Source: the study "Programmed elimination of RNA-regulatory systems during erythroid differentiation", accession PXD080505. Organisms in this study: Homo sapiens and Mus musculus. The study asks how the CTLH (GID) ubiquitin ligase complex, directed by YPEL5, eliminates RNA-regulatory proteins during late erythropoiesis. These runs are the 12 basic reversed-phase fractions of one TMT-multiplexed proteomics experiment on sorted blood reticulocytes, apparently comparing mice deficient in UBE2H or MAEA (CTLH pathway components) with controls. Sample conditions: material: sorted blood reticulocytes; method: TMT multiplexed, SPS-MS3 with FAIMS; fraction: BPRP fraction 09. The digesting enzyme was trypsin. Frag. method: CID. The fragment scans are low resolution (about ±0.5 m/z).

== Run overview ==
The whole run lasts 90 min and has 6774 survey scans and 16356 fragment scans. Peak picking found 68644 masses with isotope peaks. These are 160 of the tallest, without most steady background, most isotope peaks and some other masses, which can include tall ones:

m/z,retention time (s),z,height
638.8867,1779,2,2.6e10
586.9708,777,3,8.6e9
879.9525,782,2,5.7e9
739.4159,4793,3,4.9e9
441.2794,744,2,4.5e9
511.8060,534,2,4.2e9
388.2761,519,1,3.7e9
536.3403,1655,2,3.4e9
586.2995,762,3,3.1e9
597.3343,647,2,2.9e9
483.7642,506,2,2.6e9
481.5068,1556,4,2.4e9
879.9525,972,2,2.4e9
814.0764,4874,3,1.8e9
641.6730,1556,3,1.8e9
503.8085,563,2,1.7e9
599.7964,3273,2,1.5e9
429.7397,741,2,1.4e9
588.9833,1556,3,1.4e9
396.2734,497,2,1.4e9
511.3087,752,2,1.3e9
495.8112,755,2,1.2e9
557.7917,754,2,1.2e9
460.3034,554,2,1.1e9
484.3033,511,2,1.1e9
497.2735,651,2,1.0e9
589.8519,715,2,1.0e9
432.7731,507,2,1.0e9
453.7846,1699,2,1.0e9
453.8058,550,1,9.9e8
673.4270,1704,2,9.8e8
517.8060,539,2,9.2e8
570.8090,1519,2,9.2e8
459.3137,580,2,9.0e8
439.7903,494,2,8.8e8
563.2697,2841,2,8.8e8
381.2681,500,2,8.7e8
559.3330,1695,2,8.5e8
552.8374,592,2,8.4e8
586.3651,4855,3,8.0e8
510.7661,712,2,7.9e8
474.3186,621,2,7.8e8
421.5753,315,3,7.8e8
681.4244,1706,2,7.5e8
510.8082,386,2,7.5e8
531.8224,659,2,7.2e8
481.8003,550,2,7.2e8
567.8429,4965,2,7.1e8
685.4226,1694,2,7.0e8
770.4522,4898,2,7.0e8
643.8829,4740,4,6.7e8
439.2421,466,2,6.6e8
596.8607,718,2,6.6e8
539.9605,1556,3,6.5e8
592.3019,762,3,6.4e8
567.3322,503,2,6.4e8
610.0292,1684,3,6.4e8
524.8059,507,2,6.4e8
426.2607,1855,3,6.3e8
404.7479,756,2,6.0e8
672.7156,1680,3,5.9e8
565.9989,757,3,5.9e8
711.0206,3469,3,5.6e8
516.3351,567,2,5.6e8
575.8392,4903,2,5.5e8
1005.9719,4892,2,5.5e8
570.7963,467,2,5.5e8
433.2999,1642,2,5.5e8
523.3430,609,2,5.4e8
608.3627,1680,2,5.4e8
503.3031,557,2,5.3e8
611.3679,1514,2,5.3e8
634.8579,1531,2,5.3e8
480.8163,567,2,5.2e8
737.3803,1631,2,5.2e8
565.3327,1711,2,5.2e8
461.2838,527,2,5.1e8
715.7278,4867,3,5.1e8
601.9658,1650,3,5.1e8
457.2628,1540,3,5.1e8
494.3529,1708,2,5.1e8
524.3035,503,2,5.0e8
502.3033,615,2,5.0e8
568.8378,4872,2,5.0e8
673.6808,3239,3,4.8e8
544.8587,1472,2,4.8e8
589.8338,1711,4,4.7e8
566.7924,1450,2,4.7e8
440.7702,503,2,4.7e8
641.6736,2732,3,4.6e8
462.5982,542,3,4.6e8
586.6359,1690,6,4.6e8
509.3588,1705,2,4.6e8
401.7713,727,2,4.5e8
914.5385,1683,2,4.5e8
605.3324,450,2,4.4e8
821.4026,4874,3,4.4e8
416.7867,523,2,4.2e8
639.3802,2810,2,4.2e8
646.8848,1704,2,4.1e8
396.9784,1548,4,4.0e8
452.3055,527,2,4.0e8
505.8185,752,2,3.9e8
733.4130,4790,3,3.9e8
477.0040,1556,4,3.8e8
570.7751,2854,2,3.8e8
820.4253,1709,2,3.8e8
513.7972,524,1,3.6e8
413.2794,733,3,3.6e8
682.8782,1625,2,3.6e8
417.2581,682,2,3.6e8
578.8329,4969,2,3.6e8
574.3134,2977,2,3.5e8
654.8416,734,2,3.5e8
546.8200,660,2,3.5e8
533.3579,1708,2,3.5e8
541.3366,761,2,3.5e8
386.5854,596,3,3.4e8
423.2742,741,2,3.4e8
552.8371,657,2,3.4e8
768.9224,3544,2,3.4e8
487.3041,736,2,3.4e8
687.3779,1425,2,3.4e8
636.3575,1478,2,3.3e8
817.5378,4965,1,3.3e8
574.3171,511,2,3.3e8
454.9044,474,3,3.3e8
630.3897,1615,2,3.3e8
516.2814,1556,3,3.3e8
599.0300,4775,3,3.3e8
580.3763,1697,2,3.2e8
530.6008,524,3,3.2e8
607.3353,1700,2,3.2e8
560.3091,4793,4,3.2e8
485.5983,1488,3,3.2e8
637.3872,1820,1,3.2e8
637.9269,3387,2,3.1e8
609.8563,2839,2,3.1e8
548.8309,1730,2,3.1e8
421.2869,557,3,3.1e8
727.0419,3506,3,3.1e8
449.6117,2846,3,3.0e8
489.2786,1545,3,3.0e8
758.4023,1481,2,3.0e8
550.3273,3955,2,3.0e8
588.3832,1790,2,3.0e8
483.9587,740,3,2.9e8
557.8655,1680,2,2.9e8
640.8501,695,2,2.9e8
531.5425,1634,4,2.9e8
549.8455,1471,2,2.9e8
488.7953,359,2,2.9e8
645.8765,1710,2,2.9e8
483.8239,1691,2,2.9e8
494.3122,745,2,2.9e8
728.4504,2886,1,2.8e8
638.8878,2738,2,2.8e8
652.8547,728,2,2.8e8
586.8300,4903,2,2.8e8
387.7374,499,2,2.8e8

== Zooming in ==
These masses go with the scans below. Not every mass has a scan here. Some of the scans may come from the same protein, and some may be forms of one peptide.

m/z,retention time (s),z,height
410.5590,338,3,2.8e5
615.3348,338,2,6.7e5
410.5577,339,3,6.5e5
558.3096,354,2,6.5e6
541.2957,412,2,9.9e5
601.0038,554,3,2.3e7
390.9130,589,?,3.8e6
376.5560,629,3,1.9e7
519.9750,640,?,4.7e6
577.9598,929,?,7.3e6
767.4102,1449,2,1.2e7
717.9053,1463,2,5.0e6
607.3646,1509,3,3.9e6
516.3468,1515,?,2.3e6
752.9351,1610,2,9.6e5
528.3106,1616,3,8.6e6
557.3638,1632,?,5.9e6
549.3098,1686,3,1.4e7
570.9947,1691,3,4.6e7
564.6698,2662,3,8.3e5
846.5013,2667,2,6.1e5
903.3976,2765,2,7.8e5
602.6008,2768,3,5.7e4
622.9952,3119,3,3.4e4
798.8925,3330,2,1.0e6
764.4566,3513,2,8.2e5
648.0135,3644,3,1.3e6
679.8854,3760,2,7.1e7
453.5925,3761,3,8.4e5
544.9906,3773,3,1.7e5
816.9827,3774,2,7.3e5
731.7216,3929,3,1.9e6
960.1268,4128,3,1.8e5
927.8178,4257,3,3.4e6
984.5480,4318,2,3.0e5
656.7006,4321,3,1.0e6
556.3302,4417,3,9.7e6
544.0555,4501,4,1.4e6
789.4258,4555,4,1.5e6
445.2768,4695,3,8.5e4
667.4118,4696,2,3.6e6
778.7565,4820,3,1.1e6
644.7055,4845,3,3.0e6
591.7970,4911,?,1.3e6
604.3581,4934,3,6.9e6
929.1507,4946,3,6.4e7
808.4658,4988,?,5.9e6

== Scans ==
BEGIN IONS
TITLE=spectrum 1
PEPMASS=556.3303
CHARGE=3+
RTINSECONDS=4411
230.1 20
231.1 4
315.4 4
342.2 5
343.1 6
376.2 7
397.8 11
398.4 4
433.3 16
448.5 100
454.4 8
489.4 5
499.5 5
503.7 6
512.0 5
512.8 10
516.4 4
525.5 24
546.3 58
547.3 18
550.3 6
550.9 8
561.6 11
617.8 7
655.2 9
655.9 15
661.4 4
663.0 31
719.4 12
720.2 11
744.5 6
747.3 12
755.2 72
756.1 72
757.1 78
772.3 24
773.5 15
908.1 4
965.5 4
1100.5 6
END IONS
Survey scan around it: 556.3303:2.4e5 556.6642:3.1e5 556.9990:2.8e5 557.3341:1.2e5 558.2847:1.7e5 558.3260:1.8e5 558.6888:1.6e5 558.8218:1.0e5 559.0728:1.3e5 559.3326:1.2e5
What it could be: unidentified

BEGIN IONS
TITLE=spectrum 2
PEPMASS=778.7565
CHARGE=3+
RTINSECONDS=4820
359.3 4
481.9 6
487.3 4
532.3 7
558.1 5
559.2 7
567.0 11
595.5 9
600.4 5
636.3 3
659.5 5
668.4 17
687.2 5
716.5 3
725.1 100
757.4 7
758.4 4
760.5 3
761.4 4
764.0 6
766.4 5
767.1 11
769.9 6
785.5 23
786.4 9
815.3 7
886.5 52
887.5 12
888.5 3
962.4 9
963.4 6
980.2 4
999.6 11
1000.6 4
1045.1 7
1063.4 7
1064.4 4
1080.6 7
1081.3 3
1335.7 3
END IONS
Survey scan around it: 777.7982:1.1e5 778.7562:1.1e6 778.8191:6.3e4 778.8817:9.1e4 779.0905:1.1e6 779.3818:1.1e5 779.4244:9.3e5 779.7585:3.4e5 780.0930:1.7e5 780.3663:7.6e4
What it could be: {"(+229.16)-EQLSQFTSGQITPESLLAR": 0.99}
Source protein: Kinesin-like protein KIF15 (Kif15, Q6P9L6)
Peak identities: 559.2 -> y5, 785.5 -> y7, 886.5 -> y8, 999.6 -> y9, 636.3 -> y12++, 760.5 -> y14++, 487.3 -> b2, 600.4 -> b3, 962.4 -> b6, 1063.4 -> b7, 1335.7 -> b10, 668.4 -> b10++, 725.1 -> b11++, 1045.1 -> b17++, 1080.6 -> b18++, 595.5 -> b9-H2O++, 766.4 -> b12-H2O++, 786.4 -> y7 isotope, 887.5 -> y8 isotope, 963.4 -> b6 isotope, 1000.6 -> y9 isotope, 1064.4 -> b7 isotope

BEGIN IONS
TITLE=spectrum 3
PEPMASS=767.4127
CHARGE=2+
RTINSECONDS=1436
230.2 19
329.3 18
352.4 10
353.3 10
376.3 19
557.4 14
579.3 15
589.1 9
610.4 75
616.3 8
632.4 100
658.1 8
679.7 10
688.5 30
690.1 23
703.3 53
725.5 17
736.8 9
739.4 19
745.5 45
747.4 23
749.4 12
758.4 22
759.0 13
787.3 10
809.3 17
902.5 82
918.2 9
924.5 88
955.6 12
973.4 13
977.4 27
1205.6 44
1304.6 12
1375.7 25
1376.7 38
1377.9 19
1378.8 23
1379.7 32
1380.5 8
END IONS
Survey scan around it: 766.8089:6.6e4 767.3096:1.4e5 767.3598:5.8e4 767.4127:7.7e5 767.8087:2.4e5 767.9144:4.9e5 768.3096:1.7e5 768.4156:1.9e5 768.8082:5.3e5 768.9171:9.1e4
What it could be: {"(+229.16)-VVETEDAYK(+229.16) + a sodium ion in place of a proton (+21.982 Da) (site open)": 0.90}
Source protein: Ras-related protein Rab-35 (Rab35, Q6PHN9)
Peak identities: 376.3 -> y1, 610.4 -> y3, 725.5 -> y4, 977.4 -> y6, 1205.6 -> y8, 329.3 -> b1, 557.4 -> b3, 809.3 -> b5, 924.5 -> b6, 758.4 -> p-H2O++

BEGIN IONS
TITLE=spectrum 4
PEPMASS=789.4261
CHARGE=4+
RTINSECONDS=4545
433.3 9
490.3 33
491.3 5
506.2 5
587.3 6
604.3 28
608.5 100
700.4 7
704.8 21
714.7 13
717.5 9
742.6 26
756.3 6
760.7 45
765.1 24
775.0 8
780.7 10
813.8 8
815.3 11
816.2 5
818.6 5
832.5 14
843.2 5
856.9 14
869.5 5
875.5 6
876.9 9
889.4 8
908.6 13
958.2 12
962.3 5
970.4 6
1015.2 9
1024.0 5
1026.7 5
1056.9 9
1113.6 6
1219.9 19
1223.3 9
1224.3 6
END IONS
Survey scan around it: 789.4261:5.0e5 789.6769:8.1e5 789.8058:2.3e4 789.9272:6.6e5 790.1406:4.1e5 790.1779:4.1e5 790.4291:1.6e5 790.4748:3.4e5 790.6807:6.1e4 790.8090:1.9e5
What it could be: {"(+229.16)-YLPSPAK(+229.16)PDPNLY(+79.97)NTLDLNGGK(+229.16)": 0.45, "(+229.16)-YLPSPAK(+229.16)PDPNLYNT(+79.97)LDLNGGK(+229.16)": 0.40}
The doubt is over which residue is modified.
Source protein: Band 3 anion transport protein (Slc4a1, P04919)
Peak identities (first sequence): 433.3 -> y2, 490.3 -> y3, 604.3 -> y4, 717.5 -> y5, 832.5 -> y6, 970.4 -> y15++, 506.2 -> b2, 608.5 -> b7++, 714.7 -> b9++, 876.9 -> b12++, 1219.9 -> b17++, 587.3 -> y4-NH3, 700.4 -> y5-NH3, 760.7 -> y16-H2O+++ or y16-NH3+++, 491.3 -> y3 isotope

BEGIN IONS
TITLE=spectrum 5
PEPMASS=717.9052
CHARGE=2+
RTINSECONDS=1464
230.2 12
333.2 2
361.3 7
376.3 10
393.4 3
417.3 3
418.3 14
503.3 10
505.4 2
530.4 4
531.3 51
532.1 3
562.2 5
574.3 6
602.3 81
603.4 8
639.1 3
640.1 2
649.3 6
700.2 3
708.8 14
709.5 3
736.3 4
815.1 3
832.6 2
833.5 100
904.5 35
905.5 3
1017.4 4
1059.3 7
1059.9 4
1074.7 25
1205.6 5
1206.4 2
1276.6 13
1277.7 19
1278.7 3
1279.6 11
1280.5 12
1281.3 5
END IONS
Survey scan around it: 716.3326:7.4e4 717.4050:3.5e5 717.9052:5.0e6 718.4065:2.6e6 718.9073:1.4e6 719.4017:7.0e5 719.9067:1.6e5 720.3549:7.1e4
What it could be: {"(+229.16)-MGLAPSSGEK(+229.16)": 0.99}
Source protein: E3 ubiquitin-protein ligase DTX3L (Dtx3l, Q3UIR3)
Peak identities: 376.3 -> y1, 505.4 -> y2, 562.2 -> y3, 649.3 -> y4, 736.3 -> y5, 833.5 -> y6, 417.3 -> y6++, 904.5 -> y7, 1017.4 -> y8, 1074.7 -> y9, 361.3 -> b1, 418.3 -> b2, 531.3 -> b3, 602.3 -> b4, 333.2 -> a1, 503.3 -> a3, 574.3 -> a4, 708.8 -> p-H2O++, 532.1 -> b3 isotope, 603.4 -> b4 isotope, 905.5 -> y7 isotope

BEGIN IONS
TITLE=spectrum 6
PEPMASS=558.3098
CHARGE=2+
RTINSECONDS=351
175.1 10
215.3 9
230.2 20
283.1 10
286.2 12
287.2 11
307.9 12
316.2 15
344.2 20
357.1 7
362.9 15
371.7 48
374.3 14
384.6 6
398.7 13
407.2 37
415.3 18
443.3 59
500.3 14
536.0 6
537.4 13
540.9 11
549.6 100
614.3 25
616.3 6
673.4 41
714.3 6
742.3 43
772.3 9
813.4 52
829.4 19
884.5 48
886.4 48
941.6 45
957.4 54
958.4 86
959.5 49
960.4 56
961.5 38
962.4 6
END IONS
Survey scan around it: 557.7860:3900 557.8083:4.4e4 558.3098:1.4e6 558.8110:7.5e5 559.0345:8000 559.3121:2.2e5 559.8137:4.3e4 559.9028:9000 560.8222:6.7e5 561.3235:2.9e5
What it could be: {"(+229.16)-GGVGNQAAGR": 0.99}
Source protein: Mitoferrin-1 (Slc25a37, Q920G8)
Peak identities: 175.1 -> y1, 374.3 -> y4, 616.3 -> y6, 673.4 -> y7, 772.3 -> y8, 829.4 -> y9, 287.2 -> b1, 344.2 -> b2, 443.3 -> b3, 500.3 -> b4, 614.3 -> b5, 742.3 -> b6, 813.4 -> b7, 884.5 -> b8, 941.6 -> b9, 286.2 -> y3-NH3, 357.1 -> y4-NH3, 316.2 -> a2, 415.3 -> a3, 549.6 -> p-H2O++

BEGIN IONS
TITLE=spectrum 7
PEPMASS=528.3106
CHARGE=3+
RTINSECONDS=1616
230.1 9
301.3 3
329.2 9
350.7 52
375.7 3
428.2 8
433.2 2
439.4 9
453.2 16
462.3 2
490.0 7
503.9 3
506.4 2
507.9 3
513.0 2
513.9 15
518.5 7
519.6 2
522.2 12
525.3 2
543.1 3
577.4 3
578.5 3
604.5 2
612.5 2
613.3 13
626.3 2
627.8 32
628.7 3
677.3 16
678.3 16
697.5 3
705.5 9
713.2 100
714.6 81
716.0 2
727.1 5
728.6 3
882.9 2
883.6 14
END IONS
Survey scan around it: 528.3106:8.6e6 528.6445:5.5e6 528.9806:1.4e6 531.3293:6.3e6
What it could be: {"(+229.16)-VVVVAGETGSGK(+229.16) + a sodium ion in place of a proton (+21.982 Da) (site open)": 0.40}
Source protein: ATP-dependent RNA helicase DHX29 (Dhx29, Q6PGC1), if the peptide is right
Peak identities: 433.2 -> y2, 577.4 -> y4, 578.5 -> y10++, 627.8 -> y11++, 329.2 -> b1, 428.2 -> b2, 697.5 -> b5, 453.2 -> b7++, 503.9 -> b8++, 301.3 -> a1, 522.2 -> p-H2O+++

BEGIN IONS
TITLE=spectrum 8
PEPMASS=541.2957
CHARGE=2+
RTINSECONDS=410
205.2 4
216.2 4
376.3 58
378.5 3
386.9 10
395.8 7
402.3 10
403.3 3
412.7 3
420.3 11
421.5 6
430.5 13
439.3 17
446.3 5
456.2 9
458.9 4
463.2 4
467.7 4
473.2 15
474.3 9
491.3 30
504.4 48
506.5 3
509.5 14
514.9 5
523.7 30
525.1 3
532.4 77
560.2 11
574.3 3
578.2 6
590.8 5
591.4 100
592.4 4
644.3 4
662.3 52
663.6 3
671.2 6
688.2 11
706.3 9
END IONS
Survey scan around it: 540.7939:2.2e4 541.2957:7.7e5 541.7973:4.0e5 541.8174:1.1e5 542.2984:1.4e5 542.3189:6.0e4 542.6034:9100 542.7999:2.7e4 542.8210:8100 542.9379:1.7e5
What it could be: {"FGSQASQK(+229.16)": 0.99}
Source protein: ADP-ribosylation factor GTPase-activating protein 1 (Arfgap1, Q9EPJ9)
Peak identities: 376.3 -> y1, 504.4 -> y2, 591.4 -> y3, 662.3 -> y4, 395.8 -> y5++, 439.3 -> y6++, 467.7 -> y7++, 205.2 -> b2, 420.3 -> b4, 491.3 -> b5, 578.2 -> b6, 706.3 -> b7, 574.3 -> y3-NH3, 386.9 -> y5-H2O++, 430.5 -> y6-H2O++, 473.2 -> b5-H2O, 560.2 -> b6-H2O, 688.2 -> b7-H2O, 463.2 -> a5, 532.4 -> p-H2O++, 592.4 -> y3 isotope

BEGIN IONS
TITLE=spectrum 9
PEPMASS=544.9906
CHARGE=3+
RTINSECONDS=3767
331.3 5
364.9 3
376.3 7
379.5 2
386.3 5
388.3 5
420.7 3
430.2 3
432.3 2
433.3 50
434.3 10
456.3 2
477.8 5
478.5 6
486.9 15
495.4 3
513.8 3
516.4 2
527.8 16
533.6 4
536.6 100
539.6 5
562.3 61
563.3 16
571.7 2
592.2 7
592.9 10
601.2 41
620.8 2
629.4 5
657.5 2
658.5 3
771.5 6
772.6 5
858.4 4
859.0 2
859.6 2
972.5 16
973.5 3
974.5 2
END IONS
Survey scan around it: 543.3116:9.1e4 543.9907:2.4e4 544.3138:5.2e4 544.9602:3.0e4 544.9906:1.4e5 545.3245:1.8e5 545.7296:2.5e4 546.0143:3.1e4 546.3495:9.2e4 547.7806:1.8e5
What it could be: {"(+229.16)-LISDLSNVEGK(+229.16)": 0.99}
Source protein: Nardilysin (Nrdc, Q8BHG1)
Peak identities: 376.3 -> y1, 433.3 -> y2, 562.3 -> y3, 331.3 -> y4++, 388.3 -> y5++, 456.3 -> b2, 658.5 -> b4, 771.5 -> b5, 386.3 -> b5++, 858.4 -> b6, 972.5 -> b7, 486.9 -> b7++, 536.6 -> b8++, 601.2 -> b9++, 629.4 -> b10++, 420.7 -> b6-H2O++, 477.8 -> b7-H2O++, 527.8 -> b8-H2O++ or b8-NH3++, 434.3 -> y2 isotope, 563.3 -> y3 isotope, 973.5 -> b7 isotope

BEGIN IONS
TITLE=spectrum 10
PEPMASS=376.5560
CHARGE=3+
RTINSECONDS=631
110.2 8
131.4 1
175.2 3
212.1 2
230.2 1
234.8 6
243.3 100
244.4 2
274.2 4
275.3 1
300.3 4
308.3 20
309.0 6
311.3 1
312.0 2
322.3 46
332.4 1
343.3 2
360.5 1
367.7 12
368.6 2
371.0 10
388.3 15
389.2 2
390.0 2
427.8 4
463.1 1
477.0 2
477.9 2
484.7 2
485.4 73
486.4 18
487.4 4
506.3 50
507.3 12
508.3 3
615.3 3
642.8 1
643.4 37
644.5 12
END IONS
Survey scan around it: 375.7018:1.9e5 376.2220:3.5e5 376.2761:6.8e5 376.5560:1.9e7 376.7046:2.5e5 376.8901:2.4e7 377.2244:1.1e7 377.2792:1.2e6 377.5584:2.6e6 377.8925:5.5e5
What it could be: {"(+229.16)-IYHPNVR": 0.98}
Source protein: Ubiquitin/ISG15-conjugating enzyme E2 L6 (Ube2l6, Q9QZU9)
Peak identities: 175.2 -> y1, 274.2 -> y2, 388.3 -> y3, 485.4 -> y4, 243.3 -> y4++, 506.3 -> b2, 643.4 -> b3, 322.3 -> b3++, 371.0 -> b4++, 427.8 -> b5++, 110.2 -> Imm-H, 389.2 -> y3 isotope, 486.4 -> y4 isotope, 507.3 -> b2 isotope, 644.5 -> b3 isotope

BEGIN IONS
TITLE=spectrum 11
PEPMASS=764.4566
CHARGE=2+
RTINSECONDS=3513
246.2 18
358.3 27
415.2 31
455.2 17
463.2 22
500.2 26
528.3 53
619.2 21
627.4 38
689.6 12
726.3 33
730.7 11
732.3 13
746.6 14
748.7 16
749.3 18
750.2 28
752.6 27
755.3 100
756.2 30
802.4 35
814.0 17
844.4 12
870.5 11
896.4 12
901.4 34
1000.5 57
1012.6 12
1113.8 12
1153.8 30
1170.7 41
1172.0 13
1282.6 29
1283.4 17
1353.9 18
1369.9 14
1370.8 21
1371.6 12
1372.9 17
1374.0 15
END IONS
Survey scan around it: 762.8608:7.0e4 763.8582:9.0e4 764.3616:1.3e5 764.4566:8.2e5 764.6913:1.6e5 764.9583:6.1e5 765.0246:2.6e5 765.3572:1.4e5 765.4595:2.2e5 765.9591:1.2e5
What it could be: {"(+229.16)-QGIVVGSGLLEAR": 0.99}
Source protein: SH3 domain and tetratricopeptide repeat-containing protein 2 (Sh3tc2, Q80VA5)
Peak identities: 246.2 -> y2, 802.4 -> y8, 901.4 -> y9, 1000.5 -> y10, 1113.8 -> y11, 1170.7 -> y12, 358.3 -> b1, 415.2 -> b2, 528.3 -> b3, 627.4 -> b4, 726.3 -> b5, 870.5 -> b7, 1153.8 -> b10, 1282.6 -> b11, 1353.9 -> b12, 500.2 -> a3, 755.3 -> p-H2O++

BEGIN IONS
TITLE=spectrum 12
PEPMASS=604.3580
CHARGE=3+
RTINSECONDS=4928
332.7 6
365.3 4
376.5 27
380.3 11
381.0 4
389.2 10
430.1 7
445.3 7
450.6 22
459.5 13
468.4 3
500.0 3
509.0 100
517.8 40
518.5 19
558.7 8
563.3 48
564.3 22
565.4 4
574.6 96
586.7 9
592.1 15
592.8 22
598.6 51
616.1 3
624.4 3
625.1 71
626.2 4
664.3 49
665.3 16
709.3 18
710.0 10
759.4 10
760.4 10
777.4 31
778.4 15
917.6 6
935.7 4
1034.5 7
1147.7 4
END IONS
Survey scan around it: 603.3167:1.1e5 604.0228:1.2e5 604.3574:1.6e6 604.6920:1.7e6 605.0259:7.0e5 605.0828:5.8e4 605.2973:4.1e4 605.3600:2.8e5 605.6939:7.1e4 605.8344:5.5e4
What it could be: {"(+229.16)-TWFNRTLSSIK(+229.16)": 0.80}
Source protein: Rab GTPase-activating protein 1 (Rabgap1, A2AWA9), if the peptide is right
Peak identities: 376.5 -> y1, 389.2 -> y5++, 517.8 -> y7++, 1147.7 -> y8, 574.6 -> y8++, 664.3 -> b3, 518.5 -> b6++, 760.4 -> b4-H2O, 917.6 -> b5-NH3, 598.6 -> p-H2O+++, 665.3 -> b3 isotope

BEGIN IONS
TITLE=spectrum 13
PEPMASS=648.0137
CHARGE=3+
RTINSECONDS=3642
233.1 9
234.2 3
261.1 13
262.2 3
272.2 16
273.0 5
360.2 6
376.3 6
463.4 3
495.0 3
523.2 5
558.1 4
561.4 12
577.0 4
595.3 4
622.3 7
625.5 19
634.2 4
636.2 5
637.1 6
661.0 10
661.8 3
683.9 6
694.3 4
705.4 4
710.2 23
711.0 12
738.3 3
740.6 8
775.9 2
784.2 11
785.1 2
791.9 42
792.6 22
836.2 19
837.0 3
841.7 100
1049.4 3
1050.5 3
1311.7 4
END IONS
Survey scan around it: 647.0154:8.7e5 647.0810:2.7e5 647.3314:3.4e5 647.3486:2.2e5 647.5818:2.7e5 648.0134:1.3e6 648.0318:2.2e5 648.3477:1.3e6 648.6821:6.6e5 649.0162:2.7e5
What it could be: {"FLVYVANFDEK(+229.16)DPR": 0.99}
Source protein: Rab GDP dissociation inhibitor beta (Gdi2, Q61598)
Peak identities: 272.2 -> y2, 495.0 -> y6++, 625.5 -> y8++, 661.0 -> y9++, 710.2 -> y10++, 791.9 -> y11++, 841.7 -> y12++, 561.4 -> y12+++, 261.1 -> b2, 360.2 -> b3, 523.2 -> b4, 622.3 -> b5, 836.2 -> b12++, 233.1 -> a2

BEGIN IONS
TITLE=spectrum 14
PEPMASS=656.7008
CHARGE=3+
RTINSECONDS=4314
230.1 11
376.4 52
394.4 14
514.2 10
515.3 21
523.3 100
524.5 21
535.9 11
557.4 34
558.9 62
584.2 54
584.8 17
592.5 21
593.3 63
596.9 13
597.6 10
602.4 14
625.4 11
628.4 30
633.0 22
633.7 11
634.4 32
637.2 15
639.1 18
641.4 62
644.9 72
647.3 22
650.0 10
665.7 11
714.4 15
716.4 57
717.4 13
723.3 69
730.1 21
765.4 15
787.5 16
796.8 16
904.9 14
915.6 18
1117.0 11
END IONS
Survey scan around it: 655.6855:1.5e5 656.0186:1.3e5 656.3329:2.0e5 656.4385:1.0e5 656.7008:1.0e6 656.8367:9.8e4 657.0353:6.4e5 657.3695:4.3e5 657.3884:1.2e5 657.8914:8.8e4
What it could be: {"(+229.16)-EMLIAQNSSLEFK(+229.16)": 0.99}
Source protein: E3 ubiquitin-protein ligase RMND5A (Rmnd5a, Q80YQ8)
Peak identities: 376.4 -> y1, 523.3 -> y2, 765.4 -> y4, 716.4 -> b4, 787.5 -> b5, 394.4 -> b5++, 915.6 -> b6, 515.3 -> b7++, 558.9 -> b8++, 602.4 -> b9++, 723.3 -> b11++, 634.4 -> y3-H2O, 593.3 -> b9-H2O++, 714.4 -> b11-H2O++, 524.5 -> y2 isotope, 717.4 -> b4 isotope

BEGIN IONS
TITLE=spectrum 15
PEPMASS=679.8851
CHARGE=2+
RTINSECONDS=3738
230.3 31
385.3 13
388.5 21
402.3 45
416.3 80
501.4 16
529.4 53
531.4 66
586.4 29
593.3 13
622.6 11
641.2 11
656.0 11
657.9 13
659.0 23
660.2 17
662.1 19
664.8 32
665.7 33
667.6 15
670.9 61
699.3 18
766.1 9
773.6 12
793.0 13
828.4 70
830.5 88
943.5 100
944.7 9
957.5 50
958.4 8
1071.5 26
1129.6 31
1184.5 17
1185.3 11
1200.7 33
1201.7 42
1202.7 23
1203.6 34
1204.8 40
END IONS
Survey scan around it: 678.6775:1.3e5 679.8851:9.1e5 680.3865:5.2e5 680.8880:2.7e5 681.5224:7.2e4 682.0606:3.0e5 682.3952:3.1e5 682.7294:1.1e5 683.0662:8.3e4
What it could be: {"(+229.16)-WIGLEENLR": 0.99}
Source protein: Band 3 anion transport protein (Slc4a1, P04919)
Peak identities: 402.3 -> y3, 531.4 -> y4, 773.6 -> y6, 830.5 -> y7, 943.5 -> y8, 416.3 -> b1, 529.4 -> b2, 586.4 -> b3, 699.3 -> b4, 828.4 -> b5, 957.5 -> b6, 1071.5 -> b7, 1184.5 -> b8, 385.3 -> y3-NH3, 388.5 -> a1, 501.4 -> a2, 670.9 -> p-H2O++, 944.7 -> y8 isotope, 958.4 -> b6 isotope, 1185.3 -> b8 isotope

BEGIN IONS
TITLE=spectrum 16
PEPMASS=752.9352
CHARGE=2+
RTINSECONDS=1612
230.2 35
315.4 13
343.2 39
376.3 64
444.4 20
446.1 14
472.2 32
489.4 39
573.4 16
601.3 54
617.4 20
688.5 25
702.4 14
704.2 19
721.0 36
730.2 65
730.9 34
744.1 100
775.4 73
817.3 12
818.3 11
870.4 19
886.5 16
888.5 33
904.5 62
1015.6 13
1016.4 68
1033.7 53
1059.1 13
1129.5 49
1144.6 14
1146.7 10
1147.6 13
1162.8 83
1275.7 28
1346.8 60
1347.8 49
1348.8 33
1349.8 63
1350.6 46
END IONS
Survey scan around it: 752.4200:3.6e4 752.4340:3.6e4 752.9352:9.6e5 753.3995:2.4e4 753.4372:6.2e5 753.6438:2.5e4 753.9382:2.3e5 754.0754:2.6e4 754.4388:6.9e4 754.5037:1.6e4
What it could be: {"(+229.16)-LEEESAQLK(+229.16)": 0.99}
Source protein: Rab GTPase-activating protein 1 (Rabgap1, A2AWA9)
Peak identities: 376.3 -> y1, 489.4 -> y2, 617.4 -> y3, 688.5 -> y4, 775.4 -> y5, 904.5 -> y6, 1033.7 -> y7, 1162.8 -> y8, 343.2 -> b1, 472.2 -> b2, 601.3 -> b3, 730.2 -> b4, 817.3 -> b5, 888.5 -> b6, 1016.4 -> b7, 1129.5 -> b8, 886.5 -> y6-H2O, 1015.6 -> y7-H2O, 1144.6 -> y8-H2O, 870.4 -> b6-H2O, 315.4 -> a1, 444.4 -> a2, 573.4 -> a3, 702.4 -> a4, 744.1 -> p-H2O++

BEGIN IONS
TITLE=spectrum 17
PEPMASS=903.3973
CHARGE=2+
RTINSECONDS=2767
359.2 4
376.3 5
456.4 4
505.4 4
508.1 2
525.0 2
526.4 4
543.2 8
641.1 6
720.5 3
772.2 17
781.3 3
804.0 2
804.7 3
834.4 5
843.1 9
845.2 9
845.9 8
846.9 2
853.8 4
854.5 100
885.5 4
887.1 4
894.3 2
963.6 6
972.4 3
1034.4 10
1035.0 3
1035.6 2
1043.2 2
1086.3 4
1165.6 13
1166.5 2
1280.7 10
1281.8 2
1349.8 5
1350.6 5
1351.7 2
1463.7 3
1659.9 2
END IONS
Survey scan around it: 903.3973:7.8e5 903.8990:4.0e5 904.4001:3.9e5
What it could be: {"(+229.16)-IITYNEAMDS(+79.97)PDQ": 0.99}
Source protein: FMR1-interacting protein NUFIP2 (Nufip2, Q5F2E7)
Peak identities: 359.2 -> y3, 526.4 -> y4, 641.1 -> y5, 772.2 -> y6, 843.1 -> y7, 972.4 -> y8, 1086.3 -> y9, 1463.7 -> y12, 456.4 -> b2, 720.5 -> b4, 834.4 -> b5, 963.6 -> b6, 1034.4 -> b7, 1165.6 -> b8, 1280.7 -> b9, 1659.9 -> b12, 508.1 -> y4-H2O, 543.2 -> y5-H3PO4, 1349.8 -> b10-H3PO4, 854.5 -> p-H3PO4++, 894.3 -> p-H2O++, 1166.5 -> b8 isotope, 1281.8 -> b9 isotope

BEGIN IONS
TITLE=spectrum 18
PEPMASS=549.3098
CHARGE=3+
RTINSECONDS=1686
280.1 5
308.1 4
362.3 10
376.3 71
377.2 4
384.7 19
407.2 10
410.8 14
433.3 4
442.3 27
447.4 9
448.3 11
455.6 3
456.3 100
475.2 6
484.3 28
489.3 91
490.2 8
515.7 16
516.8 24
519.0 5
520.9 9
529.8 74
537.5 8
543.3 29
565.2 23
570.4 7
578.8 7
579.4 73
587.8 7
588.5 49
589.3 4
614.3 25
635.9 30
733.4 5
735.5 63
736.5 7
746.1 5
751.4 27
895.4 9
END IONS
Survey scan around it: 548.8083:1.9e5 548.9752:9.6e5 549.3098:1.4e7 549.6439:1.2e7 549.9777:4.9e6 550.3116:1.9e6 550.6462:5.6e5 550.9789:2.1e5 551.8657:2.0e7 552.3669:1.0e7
What it could be: {"(+229.16)-APTDHC(+57.02)FVLK(+229.16)": 0.99}
Source protein: Amyloid beta A4 precursor protein-binding family B member 1-interacting protein (Apbb1ip, Q8R5A3)
Peak identities: 376.3 -> y1, 489.3 -> y2, 588.5 -> y3, 735.5 -> y4, 895.4 -> y5, 448.3 -> y5++, 516.8 -> y6++, 614.3 -> b4, 751.4 -> b5, 456.3 -> b6++, 529.8 -> b7++, 579.4 -> b8++, 635.9 -> b9++, 733.4 -> b5-H2O, 447.4 -> b6-H2O++, 520.9 -> b7-H2O++, 543.3 -> p-H2O+++, 377.2 -> y1 isotope, 490.2 -> y2 isotope, 589.3 -> y3 isotope, 736.5 -> y4 isotope

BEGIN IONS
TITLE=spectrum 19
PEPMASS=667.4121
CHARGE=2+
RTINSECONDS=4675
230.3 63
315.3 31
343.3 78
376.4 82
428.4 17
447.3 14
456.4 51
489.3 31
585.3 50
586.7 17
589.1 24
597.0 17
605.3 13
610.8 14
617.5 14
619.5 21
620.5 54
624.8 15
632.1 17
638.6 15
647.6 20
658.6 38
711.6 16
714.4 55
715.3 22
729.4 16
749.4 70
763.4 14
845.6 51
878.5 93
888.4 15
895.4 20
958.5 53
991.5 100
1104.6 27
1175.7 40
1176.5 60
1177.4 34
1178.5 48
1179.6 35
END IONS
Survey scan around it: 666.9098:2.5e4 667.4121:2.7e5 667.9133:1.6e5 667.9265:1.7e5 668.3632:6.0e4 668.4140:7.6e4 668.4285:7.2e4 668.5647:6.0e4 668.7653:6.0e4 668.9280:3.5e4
What it could be: {"(+229.16)-LIEEMLK(+229.16)": 0.99}
Source protein: Kinesin-like protein KIF15 (Kif15, Q6P9L6)
Peak identities: 376.4 -> y1, 489.3 -> y2, 620.5 -> y3, 749.4 -> y4, 878.5 -> y5, 991.5 -> y6, 343.3 -> b1, 456.4 -> b2, 585.3 -> b3, 714.4 -> b4, 845.6 -> b5, 958.5 -> b6, 315.3 -> a1, 428.4 -> a2, 658.6 -> p-H2O++, 715.3 -> b4 isotope

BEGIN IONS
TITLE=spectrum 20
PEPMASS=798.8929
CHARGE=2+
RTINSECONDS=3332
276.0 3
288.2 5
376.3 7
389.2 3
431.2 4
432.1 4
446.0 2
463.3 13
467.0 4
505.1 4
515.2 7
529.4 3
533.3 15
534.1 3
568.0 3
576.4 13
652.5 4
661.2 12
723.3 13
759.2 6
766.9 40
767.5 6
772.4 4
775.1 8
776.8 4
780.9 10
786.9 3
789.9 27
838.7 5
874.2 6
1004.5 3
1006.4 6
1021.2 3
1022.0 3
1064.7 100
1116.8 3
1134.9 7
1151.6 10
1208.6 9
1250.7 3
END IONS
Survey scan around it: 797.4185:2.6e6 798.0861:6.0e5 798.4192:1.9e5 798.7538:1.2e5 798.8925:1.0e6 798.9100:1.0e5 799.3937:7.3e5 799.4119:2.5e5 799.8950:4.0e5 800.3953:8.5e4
What it could be: {"C(+57.02)DLGSPEDFLSK(+229.16)": 0.99}
Source protein: ATP-dependent RNA helicase DHX29 (Dhx29, Q6PGC1)
Peak identities: 376.3 -> y1, 463.3 -> y2, 576.4 -> y3, 723.3 -> y4, 838.7 -> y5, 1064.7 -> y7, 1151.6 -> y8, 1208.6 -> y9, 661.2 -> y10++, 276.0 -> b2, 389.2 -> b3, 446.0 -> b4, 533.3 -> b5, 759.2 -> b7, 874.2 -> b8, 515.2 -> b5-H2O, 505.1 -> a5, 789.9 -> p-H2O++, 534.1 -> b5 isotope

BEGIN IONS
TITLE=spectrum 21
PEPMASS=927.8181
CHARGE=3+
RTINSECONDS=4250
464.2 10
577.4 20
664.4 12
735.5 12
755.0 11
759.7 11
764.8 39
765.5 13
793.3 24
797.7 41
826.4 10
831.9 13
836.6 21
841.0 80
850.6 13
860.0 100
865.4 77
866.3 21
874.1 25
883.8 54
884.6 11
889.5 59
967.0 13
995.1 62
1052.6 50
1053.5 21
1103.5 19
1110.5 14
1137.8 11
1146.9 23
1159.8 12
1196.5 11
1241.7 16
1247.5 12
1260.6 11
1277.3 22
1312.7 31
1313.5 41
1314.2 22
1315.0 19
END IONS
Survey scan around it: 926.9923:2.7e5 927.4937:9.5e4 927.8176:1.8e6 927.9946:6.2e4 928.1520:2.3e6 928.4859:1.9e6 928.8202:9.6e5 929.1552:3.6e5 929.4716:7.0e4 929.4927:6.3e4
What it could be: not identified

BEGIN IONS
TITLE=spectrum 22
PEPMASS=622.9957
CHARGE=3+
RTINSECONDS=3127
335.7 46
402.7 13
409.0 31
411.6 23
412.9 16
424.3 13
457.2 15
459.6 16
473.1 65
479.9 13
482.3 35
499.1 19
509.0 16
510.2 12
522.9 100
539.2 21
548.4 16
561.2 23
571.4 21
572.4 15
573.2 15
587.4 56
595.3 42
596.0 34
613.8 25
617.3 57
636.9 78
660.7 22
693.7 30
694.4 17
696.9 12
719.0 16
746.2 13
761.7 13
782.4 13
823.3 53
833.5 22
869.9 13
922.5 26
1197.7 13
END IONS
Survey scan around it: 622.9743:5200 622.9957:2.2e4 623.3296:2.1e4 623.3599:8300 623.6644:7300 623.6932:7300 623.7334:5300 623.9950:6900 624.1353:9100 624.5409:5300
What it could be: {"(+229.16)-GHM(+15.99)VFQVEVLYSGR": 0.99}
Source protein: Sorting nexin 22 (Snx22, Q8C084)
Peak identities: 482.3 -> y4, 595.3 -> y5, 694.4 -> y6, 823.3 -> y7, 922.5 -> y8, 1197.7 -> y10, 424.3 -> b2, 571.4 -> b3, 335.7 -> b4++, 522.9 -> b7++, 587.4 -> b8++, 636.9 -> b9++, 693.7 -> b10++, 617.3 -> p-H2O+++

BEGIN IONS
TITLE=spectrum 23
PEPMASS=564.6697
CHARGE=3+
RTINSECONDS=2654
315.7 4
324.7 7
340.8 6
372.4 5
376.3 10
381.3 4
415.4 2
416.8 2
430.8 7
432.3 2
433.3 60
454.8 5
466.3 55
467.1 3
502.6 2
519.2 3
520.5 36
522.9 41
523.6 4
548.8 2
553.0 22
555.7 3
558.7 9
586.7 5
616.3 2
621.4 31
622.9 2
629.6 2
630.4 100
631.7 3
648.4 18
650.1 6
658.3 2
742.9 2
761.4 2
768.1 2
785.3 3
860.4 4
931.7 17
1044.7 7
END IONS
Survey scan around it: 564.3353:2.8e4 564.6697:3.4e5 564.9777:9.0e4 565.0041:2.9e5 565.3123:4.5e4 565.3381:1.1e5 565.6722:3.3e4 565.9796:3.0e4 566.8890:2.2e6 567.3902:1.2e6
What it could be: {"(+229.16)-STITEVALQSGK(+229.16)": 0.99}
Source protein: Heme A synthase COX15 (Cox15, Q8BJ03)
Peak identities: 376.3 -> y1, 433.3 -> y2, 520.5 -> y3, 648.4 -> y4, 416.8 -> y6++, 430.8 -> b6++, 1044.7 -> b8, 522.9 -> b8++, 630.4 -> b10++, 415.4 -> y2-H2O, 621.4 -> b10-H2O++, 650.1 -> b11-H2O++, 466.3 -> b7++ or y7++, 931.7 -> y7 or b7, 558.7 -> p-H2O+++

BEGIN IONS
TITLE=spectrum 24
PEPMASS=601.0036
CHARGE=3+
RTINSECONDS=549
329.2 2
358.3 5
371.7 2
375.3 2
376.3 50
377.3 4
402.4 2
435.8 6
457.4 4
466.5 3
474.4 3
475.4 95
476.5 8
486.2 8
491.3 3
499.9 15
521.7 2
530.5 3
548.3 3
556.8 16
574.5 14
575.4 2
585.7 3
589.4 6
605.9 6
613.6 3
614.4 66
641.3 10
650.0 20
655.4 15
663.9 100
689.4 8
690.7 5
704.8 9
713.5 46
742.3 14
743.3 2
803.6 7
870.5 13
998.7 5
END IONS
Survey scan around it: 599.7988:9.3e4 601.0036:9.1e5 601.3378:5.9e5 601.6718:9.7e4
What it could be: {"(+229.16)-QQQQQQNDVVK(+229.16)": 0.99}
Source protein: Ras-related protein Rab-35 (Rab35, Q6PHN9)
Peak identities: 376.3 -> y1, 475.4 -> y2, 574.5 -> y3, 689.4 -> y4, 803.6 -> y5, 466.5 -> y6++, 530.5 -> y7++, 358.3 -> b1, 486.2 -> b2, 742.3 -> b4, 870.5 -> b5, 435.8 -> b5++, 499.9 -> b6++, 556.8 -> b7++, 663.9 -> b9++, 713.5 -> b10++, 614.4 -> b3 or b8++, 704.8 -> b10-H2O++ or b10-NH3++, 377.3 -> y1 isotope, 476.5 -> y2 isotope, 575.4 -> y3 isotope, 743.3 -> b4 isotope

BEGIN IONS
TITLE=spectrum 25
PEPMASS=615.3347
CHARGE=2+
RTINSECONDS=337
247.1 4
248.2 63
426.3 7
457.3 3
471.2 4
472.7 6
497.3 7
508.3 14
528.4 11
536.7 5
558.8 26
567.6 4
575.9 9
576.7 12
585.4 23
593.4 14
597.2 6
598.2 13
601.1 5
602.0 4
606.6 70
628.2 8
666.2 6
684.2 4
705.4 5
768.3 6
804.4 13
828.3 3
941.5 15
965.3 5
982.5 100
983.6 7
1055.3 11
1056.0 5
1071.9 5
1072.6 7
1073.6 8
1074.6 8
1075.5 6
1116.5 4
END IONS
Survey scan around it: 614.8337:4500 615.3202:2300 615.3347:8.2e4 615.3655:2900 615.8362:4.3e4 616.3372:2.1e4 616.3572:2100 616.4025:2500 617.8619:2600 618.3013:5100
What it could be: {"(+229.16)-ITASMAHNR": 0.95}
Source protein: Band 3 anion transport protein (Slc4a1, P04919)
Peak identities: 628.2 -> y5, 804.4 -> b6, 941.5 -> b7, 471.2 -> b7++, 528.4 -> b8++, 768.3 -> y7-H2O, 705.4 -> a5, 606.6 -> p-H2O++

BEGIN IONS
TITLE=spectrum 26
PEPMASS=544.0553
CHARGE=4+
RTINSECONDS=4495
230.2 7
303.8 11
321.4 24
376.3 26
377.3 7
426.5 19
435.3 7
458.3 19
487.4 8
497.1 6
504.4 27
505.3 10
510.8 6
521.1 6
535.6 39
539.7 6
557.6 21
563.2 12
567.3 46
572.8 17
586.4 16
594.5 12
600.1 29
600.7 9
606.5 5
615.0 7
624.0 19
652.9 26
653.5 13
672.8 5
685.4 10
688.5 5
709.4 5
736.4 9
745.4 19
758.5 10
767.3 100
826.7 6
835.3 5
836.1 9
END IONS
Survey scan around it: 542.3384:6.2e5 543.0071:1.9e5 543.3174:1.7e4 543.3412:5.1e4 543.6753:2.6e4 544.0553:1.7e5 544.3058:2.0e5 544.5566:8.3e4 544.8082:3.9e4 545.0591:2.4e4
What it could be: {"(+229.16)-IDQVNQLLELDHQK(+229.16) and a sodium ion in place of a proton (+21.982 Da), position not fixed by the fragments": 0.90}
Source protein: COP9 signalosome complex subunit 2 (Cops2, P61202)
Peak identities: 376.3 -> y1, 504.4 -> y2, 321.4 -> y3++, 435.3 -> y5++, 510.8 -> y6++, 567.3 -> y7++, 624.0 -> y8++, 572.8 -> y12+++, 458.3 -> b2, 586.4 -> b3, 685.4 -> b4, 521.1 -> b7++, 652.9 -> b9++, 709.4 -> b10++, 767.3 -> b11++, 835.3 -> b12++, 487.4 -> y2-NH3, 615.0 -> y8-H2O++, 539.7 -> p-H2O++++, 377.3 -> y1 isotope, 505.3 -> y2 isotope

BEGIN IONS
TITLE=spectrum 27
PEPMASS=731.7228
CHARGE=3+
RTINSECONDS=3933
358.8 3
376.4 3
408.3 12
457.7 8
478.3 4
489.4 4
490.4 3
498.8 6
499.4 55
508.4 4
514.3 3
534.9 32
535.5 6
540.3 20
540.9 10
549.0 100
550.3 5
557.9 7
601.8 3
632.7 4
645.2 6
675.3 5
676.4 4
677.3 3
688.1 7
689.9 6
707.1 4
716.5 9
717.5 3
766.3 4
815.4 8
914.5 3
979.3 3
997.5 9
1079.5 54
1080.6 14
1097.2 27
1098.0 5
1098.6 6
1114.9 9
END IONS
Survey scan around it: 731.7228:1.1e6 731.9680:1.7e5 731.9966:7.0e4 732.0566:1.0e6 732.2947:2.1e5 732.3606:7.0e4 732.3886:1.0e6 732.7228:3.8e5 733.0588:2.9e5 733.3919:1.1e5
What it could be: {"(+229.16)-TVTNAVVT(-18.01)VPAYFNDSQR": 0.15, "(+229.16)-TVTNAVVTVPAYFNDS(-18.01)QR": 0.05, "(+229.16)-TVTNAVVTVPAYFND(-18.01)SQR": 0.05}
The doubt is over which residue is modified.
Source protein: Heat shock cognate 71 kDa protein (Hspa8, P63017), if the peptide is right
Peak identities (first sequence): 766.3 -> y6, 1097.2 -> y9, 689.9 -> y12++, 645.2 -> b4, 716.5 -> b5, 815.4 -> b6, 408.3 -> b6++, 914.5 -> b7, 997.5 -> b8, 499.4 -> b8++, 549.0 -> b9++, 717.5 -> b5 isotope, 1098.0 -> y9 isotope

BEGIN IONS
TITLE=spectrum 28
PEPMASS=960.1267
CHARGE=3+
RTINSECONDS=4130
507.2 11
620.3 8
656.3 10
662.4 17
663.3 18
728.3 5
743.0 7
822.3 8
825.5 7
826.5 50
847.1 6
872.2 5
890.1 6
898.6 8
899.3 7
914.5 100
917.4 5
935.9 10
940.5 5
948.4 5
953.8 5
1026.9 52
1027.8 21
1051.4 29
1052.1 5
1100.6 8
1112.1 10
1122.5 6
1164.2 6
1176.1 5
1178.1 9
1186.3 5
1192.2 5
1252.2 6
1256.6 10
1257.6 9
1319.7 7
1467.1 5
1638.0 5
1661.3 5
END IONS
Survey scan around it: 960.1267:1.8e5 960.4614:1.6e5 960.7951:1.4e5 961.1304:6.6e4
What it could be: {"RQENQGLPGAPGNSEQDFMSDLMK(+229.16)": 0.90}
Source protein: Amyloid beta A4 precursor protein-binding family B member 1-interacting protein (Apbb1ip, Q8R5A3)
Peak identities: 507.2 -> y2, 620.3 -> y3, 822.3 -> y5, 1100.6 -> y7, 914.5 -> y14++, 1026.9 -> y17++, 1112.1 -> y19++, 1176.1 -> y20++, 656.3 -> b5, 826.5 -> b7, 1051.4 -> b10, 1319.7 -> b13, 890.1 -> b17++, 1252.2 -> b23++

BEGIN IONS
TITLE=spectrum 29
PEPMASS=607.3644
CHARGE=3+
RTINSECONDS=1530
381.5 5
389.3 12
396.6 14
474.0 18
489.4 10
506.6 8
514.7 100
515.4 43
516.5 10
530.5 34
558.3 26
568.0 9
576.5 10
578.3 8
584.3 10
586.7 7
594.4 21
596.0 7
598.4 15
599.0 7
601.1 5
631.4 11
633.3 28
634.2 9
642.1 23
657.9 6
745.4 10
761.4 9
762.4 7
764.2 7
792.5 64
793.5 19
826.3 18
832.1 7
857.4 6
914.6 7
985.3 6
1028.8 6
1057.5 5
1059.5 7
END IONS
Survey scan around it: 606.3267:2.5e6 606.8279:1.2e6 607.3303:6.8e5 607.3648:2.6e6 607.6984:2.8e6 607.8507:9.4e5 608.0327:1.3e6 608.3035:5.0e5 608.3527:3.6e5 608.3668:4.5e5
What it could be: {"(+229.16)-QTVPHPGIQGSLK(+229.16)": 0.99}
Source protein: Uroporphyrinogen-III synthase (Uros, P51163)
Peak identities: 489.4 -> y2, 576.5 -> y3, 633.3 -> y4, 761.4 -> y5, 381.5 -> y5++, 1028.8 -> y8, 514.7 -> y8++, 389.3 -> y9+++, 558.3 -> b3, 792.5 -> b5, 474.0 -> b7++, 1059.5 -> b8, 594.4 -> b9++, 857.4 -> y6-NH3, 914.6 -> y7-NH3, 530.5 -> b8++ or a3, 634.2 -> y4 isotope, 793.5 -> b5 isotope

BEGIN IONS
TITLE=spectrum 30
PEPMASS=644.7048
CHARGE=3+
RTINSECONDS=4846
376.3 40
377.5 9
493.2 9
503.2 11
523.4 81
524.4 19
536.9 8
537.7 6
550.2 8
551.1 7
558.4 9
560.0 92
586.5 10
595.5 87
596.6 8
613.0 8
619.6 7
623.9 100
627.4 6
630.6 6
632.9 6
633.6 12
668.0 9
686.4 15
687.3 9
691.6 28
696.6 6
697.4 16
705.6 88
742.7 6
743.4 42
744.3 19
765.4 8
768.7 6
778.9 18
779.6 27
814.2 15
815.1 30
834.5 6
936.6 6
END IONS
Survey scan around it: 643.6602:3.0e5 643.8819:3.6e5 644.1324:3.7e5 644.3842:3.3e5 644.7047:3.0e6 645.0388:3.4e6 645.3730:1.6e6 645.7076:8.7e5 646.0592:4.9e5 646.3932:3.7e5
What it could be: {"(+229.16)-TVYQLNGLAGYFK(+229.16)": 0.99}
Source protein: Mitoferrin-1 (Slc25a37, Q920G8)
Peak identities: 376.3 -> y1, 523.4 -> y2, 686.4 -> y3, 743.4 -> y4, 493.2 -> y7++, 550.2 -> y8++, 834.5 -> b5, 503.2 -> b7++, 560.0 -> b8++, 595.5 -> b9++, 623.9 -> b10++, 705.6 -> b11++, 778.9 -> b12++, 586.5 -> b9-H2O++, 696.6 -> b11-H2O++, 377.5 -> y1 isotope, 524.4 -> y2 isotope, 744.3 -> y4 isotope

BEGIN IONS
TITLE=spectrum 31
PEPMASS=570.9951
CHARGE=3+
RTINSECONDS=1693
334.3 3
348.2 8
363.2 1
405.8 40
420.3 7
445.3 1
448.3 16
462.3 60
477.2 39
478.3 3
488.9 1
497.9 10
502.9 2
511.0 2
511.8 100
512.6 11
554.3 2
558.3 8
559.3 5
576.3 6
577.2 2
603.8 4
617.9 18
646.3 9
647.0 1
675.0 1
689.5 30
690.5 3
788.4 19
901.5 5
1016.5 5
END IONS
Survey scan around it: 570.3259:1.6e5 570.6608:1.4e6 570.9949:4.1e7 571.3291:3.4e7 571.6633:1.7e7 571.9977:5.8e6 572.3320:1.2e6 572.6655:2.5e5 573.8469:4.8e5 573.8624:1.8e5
What it could be: {"(+229.16)-SQIHDIVLVGGSTR": 0.99}
Source protein: Heat shock cognate 71 kDa protein (Hspa8, P63017)
Peak identities: 363.2 -> y3, 420.3 -> y4, 477.2 -> y5, 576.3 -> y6, 689.5 -> y7, 788.4 -> y8, 901.5 -> y9, 1016.5 -> y10, 445.3 -> b2, 348.2 -> b4++, 405.8 -> b5++, 462.3 -> b6++, 511.8 -> b7++, 617.9 -> b9++, 646.3 -> b10++, 502.9 -> b7-H2O++, 478.3 -> y5 isotope, 577.2 -> y6 isotope, 690.5 -> y7 isotope

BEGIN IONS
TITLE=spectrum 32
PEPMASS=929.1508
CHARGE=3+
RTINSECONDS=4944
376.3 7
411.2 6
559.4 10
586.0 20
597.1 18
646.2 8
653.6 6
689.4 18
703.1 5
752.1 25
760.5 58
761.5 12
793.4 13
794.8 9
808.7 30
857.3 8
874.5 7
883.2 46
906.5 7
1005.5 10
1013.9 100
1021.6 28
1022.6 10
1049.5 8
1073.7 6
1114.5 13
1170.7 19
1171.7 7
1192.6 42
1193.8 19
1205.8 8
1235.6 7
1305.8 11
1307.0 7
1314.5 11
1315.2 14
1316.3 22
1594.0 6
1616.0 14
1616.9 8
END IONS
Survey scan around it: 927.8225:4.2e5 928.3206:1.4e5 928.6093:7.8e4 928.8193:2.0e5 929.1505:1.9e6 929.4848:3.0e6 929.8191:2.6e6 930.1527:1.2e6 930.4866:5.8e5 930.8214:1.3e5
What it could be: {"(+229.16)-SLESFLDC(+57.02)SLVLPPTDAPSEK(+229.16) + a sodium ion in place of a proton (+21.982 Da) (site open)": 0.90}
Source protein: Band 3 anion transport protein (Slc4a1, P04919)
Peak identities: 376.3 -> y1, 689.4 -> y4, 760.5 -> y5, 1192.6 -> y9, 597.1 -> y9++, 1305.8 -> y10, 653.6 -> y10++, 703.1 -> y11++, 883.2 -> y14++, 1114.5 -> y18++, 1235.6 -> y20++, 559.4 -> b3, 793.4 -> b5, 906.5 -> b6, 1021.6 -> b7, 1594.0 -> b12, 1013.9 -> b16++, 1049.5 -> b17++, 1205.8 -> b20++, 761.5 -> y5 isotope, 1022.6 -> b7 isotope

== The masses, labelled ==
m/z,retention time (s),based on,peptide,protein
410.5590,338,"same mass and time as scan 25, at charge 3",(+229.16)-ITASMAHNR,Slc4a1
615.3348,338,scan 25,(+229.16)-ITASMAHNR,Slc4a1
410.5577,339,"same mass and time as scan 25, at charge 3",(+229.16)-ITASMAHNR,Slc4a1
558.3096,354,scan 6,(+229.16)-GGVGNQAAGR,Slc25a37
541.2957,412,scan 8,FGSQASQK(+229.16),Arfgap1
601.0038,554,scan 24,(+229.16)-QQQQQQNDVVK(+229.16),Rab35
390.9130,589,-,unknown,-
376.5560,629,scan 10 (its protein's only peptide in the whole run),(+229.16)-IYHPNVR,Ube2l6 (rests on one peptide)
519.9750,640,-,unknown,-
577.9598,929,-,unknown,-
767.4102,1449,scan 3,"(+229.16)-VVETEDAYK(+229.16) and a sodium ion in place of a proton (+21.982 Da), position not fixed by the fragments",Rab35
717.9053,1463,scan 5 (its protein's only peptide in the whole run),(+229.16)-MGLAPSSGEK(+229.16),Dtx3l (rests on one peptide)
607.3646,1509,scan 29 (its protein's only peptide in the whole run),(+229.16)-QTVPHPGIQGSLK(+229.16),Uros (rests on one peptide)
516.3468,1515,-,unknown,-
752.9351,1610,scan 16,(+229.16)-LEEESAQLK(+229.16),Rabgap1
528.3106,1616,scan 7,"(+229.16)-VVVVAGETGSGK(+229.16) plus a sodium ion in place of a proton (+21.982 Da), site not determined (only a guess)","Dhx29, if the peptide is right"
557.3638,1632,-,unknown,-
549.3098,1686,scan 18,(+229.16)-APTDHC(+57.02)FVLK(+229.16),Apbb1ip
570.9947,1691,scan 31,(+229.16)-SQIHDIVLVGGSTR,Hspa8
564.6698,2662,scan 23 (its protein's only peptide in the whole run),(+229.16)-STITEVALQSGK(+229.16),Cox15 (rests on one peptide)
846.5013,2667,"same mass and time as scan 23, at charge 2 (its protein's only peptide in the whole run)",(+229.16)-STITEVALQSGK(+229.16),Cox15 (rests on one peptide)
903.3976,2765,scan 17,(+229.16)-IITYNEAMDS(+79.97)PDQ,Nufip2
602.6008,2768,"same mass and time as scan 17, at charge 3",(+229.16)-IITYNEAMDS(+79.97)PDQ,Nufip2
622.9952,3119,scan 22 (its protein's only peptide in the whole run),(+229.16)-GHM(+15.99)VFQVEVLYSGR,Snx22 (rests on one peptide)
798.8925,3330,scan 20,C(+57.02)DLGSPEDFLSK(+229.16),Dhx29
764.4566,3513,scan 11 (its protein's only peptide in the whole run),(+229.16)-QGIVVGSGLLEAR,Sh3tc2 (rests on one peptide)
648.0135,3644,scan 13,FLVYVANFDEK(+229.16)DPR,Gdi2
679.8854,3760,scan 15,(+229.16)-WIGLEENLR,Slc4a1
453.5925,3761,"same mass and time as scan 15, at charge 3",(+229.16)-WIGLEENLR,Slc4a1
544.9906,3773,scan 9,(+229.16)-LISDLSNVEGK(+229.16),Nrdc
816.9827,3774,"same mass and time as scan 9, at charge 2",(+229.16)-LISDLSNVEGK(+229.16),Nrdc
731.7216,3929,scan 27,(+229.16)-TVTNAVVT(-18.01)VPAYFNDSQR (only a guess),"Hspa8, if the peptide is right"
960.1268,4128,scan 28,RQENQGLPGAPGNSEQDFMSDLMK(+229.16),Apbb1ip
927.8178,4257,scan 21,unknown,-
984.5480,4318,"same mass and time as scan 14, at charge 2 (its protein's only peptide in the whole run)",(+229.16)-EMLIAQNSSLEFK(+229.16),Rmnd5a (rests on one peptide)
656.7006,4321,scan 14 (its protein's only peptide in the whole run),(+229.16)-EMLIAQNSSLEFK(+229.16),Rmnd5a (rests on one peptide)
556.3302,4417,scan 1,unknown,-
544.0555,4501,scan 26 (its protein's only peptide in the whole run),(+229.16)-IDQVNQLLELDHQK(+229.16) + a sodium ion in place of a proton (+21.982 Da) (site open),Cops2 (rests on one peptide)
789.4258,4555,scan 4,(+229.16)-YLPSPAK(+229.16)PDPNLY(+79.97)NTLDLNGGK(+229.16) (site uncertain),Slc4a1
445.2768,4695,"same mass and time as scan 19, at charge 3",(+229.16)-LIEEMLK(+229.16),Kif15
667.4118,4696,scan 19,(+229.16)-LIEEMLK(+229.16),Kif15
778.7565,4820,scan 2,(+229.16)-EQLSQFTSGQITPESLLAR,Kif15
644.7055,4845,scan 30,(+229.16)-TVYQLNGLAGYFK(+229.16),Slc25a37
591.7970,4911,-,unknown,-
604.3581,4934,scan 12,(+229.16)-TWFNRTLSSIK(+229.16) (uncertain),"Rabgap1, if the peptide is right"
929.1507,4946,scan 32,(+229.16)-SLESFLDC(+57.02)SLVLPPTDAPSEK(+229.16) with a sodium ion in place of a proton (+21.982 Da) (unlocalised),Slc4a1
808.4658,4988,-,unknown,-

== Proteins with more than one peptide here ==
- Scans 2 and 19: 2 peptides of Kinesin-like protein KIF15 (Kif15, Q6P9L6). These scans cover residues 389-407 and 1259-1265 of its 1387 residues.
- Scans 3 and 24: 2 peptides of Ras-related protein Rab-35 (Rab35, Q6PHN9). These scans cover residues 129-137 and 179-189 of its 201 residues.
- Scans 4, 15, 25 and 32: 4 peptides of Band 3 anion transport protein (Slc4a1, P04919). These scans cover residues 95-103, 309-317, 323-343 and 360-381 of its 929 residues.
- Scans 6 and 30: 2 peptides of Mitoferrin-1 (Slc25a37, Q920G8). These scans cover residues 6-15 and 288-300 of its 338 residues.
- Scans 18 and 28: 2 peptides of Amyloid beta A4 precursor protein-binding family B member 1-interacting protein (Apbb1ip, Q8R5A3). These scans cover residues 379-388 and 637-660 of its 670 residues.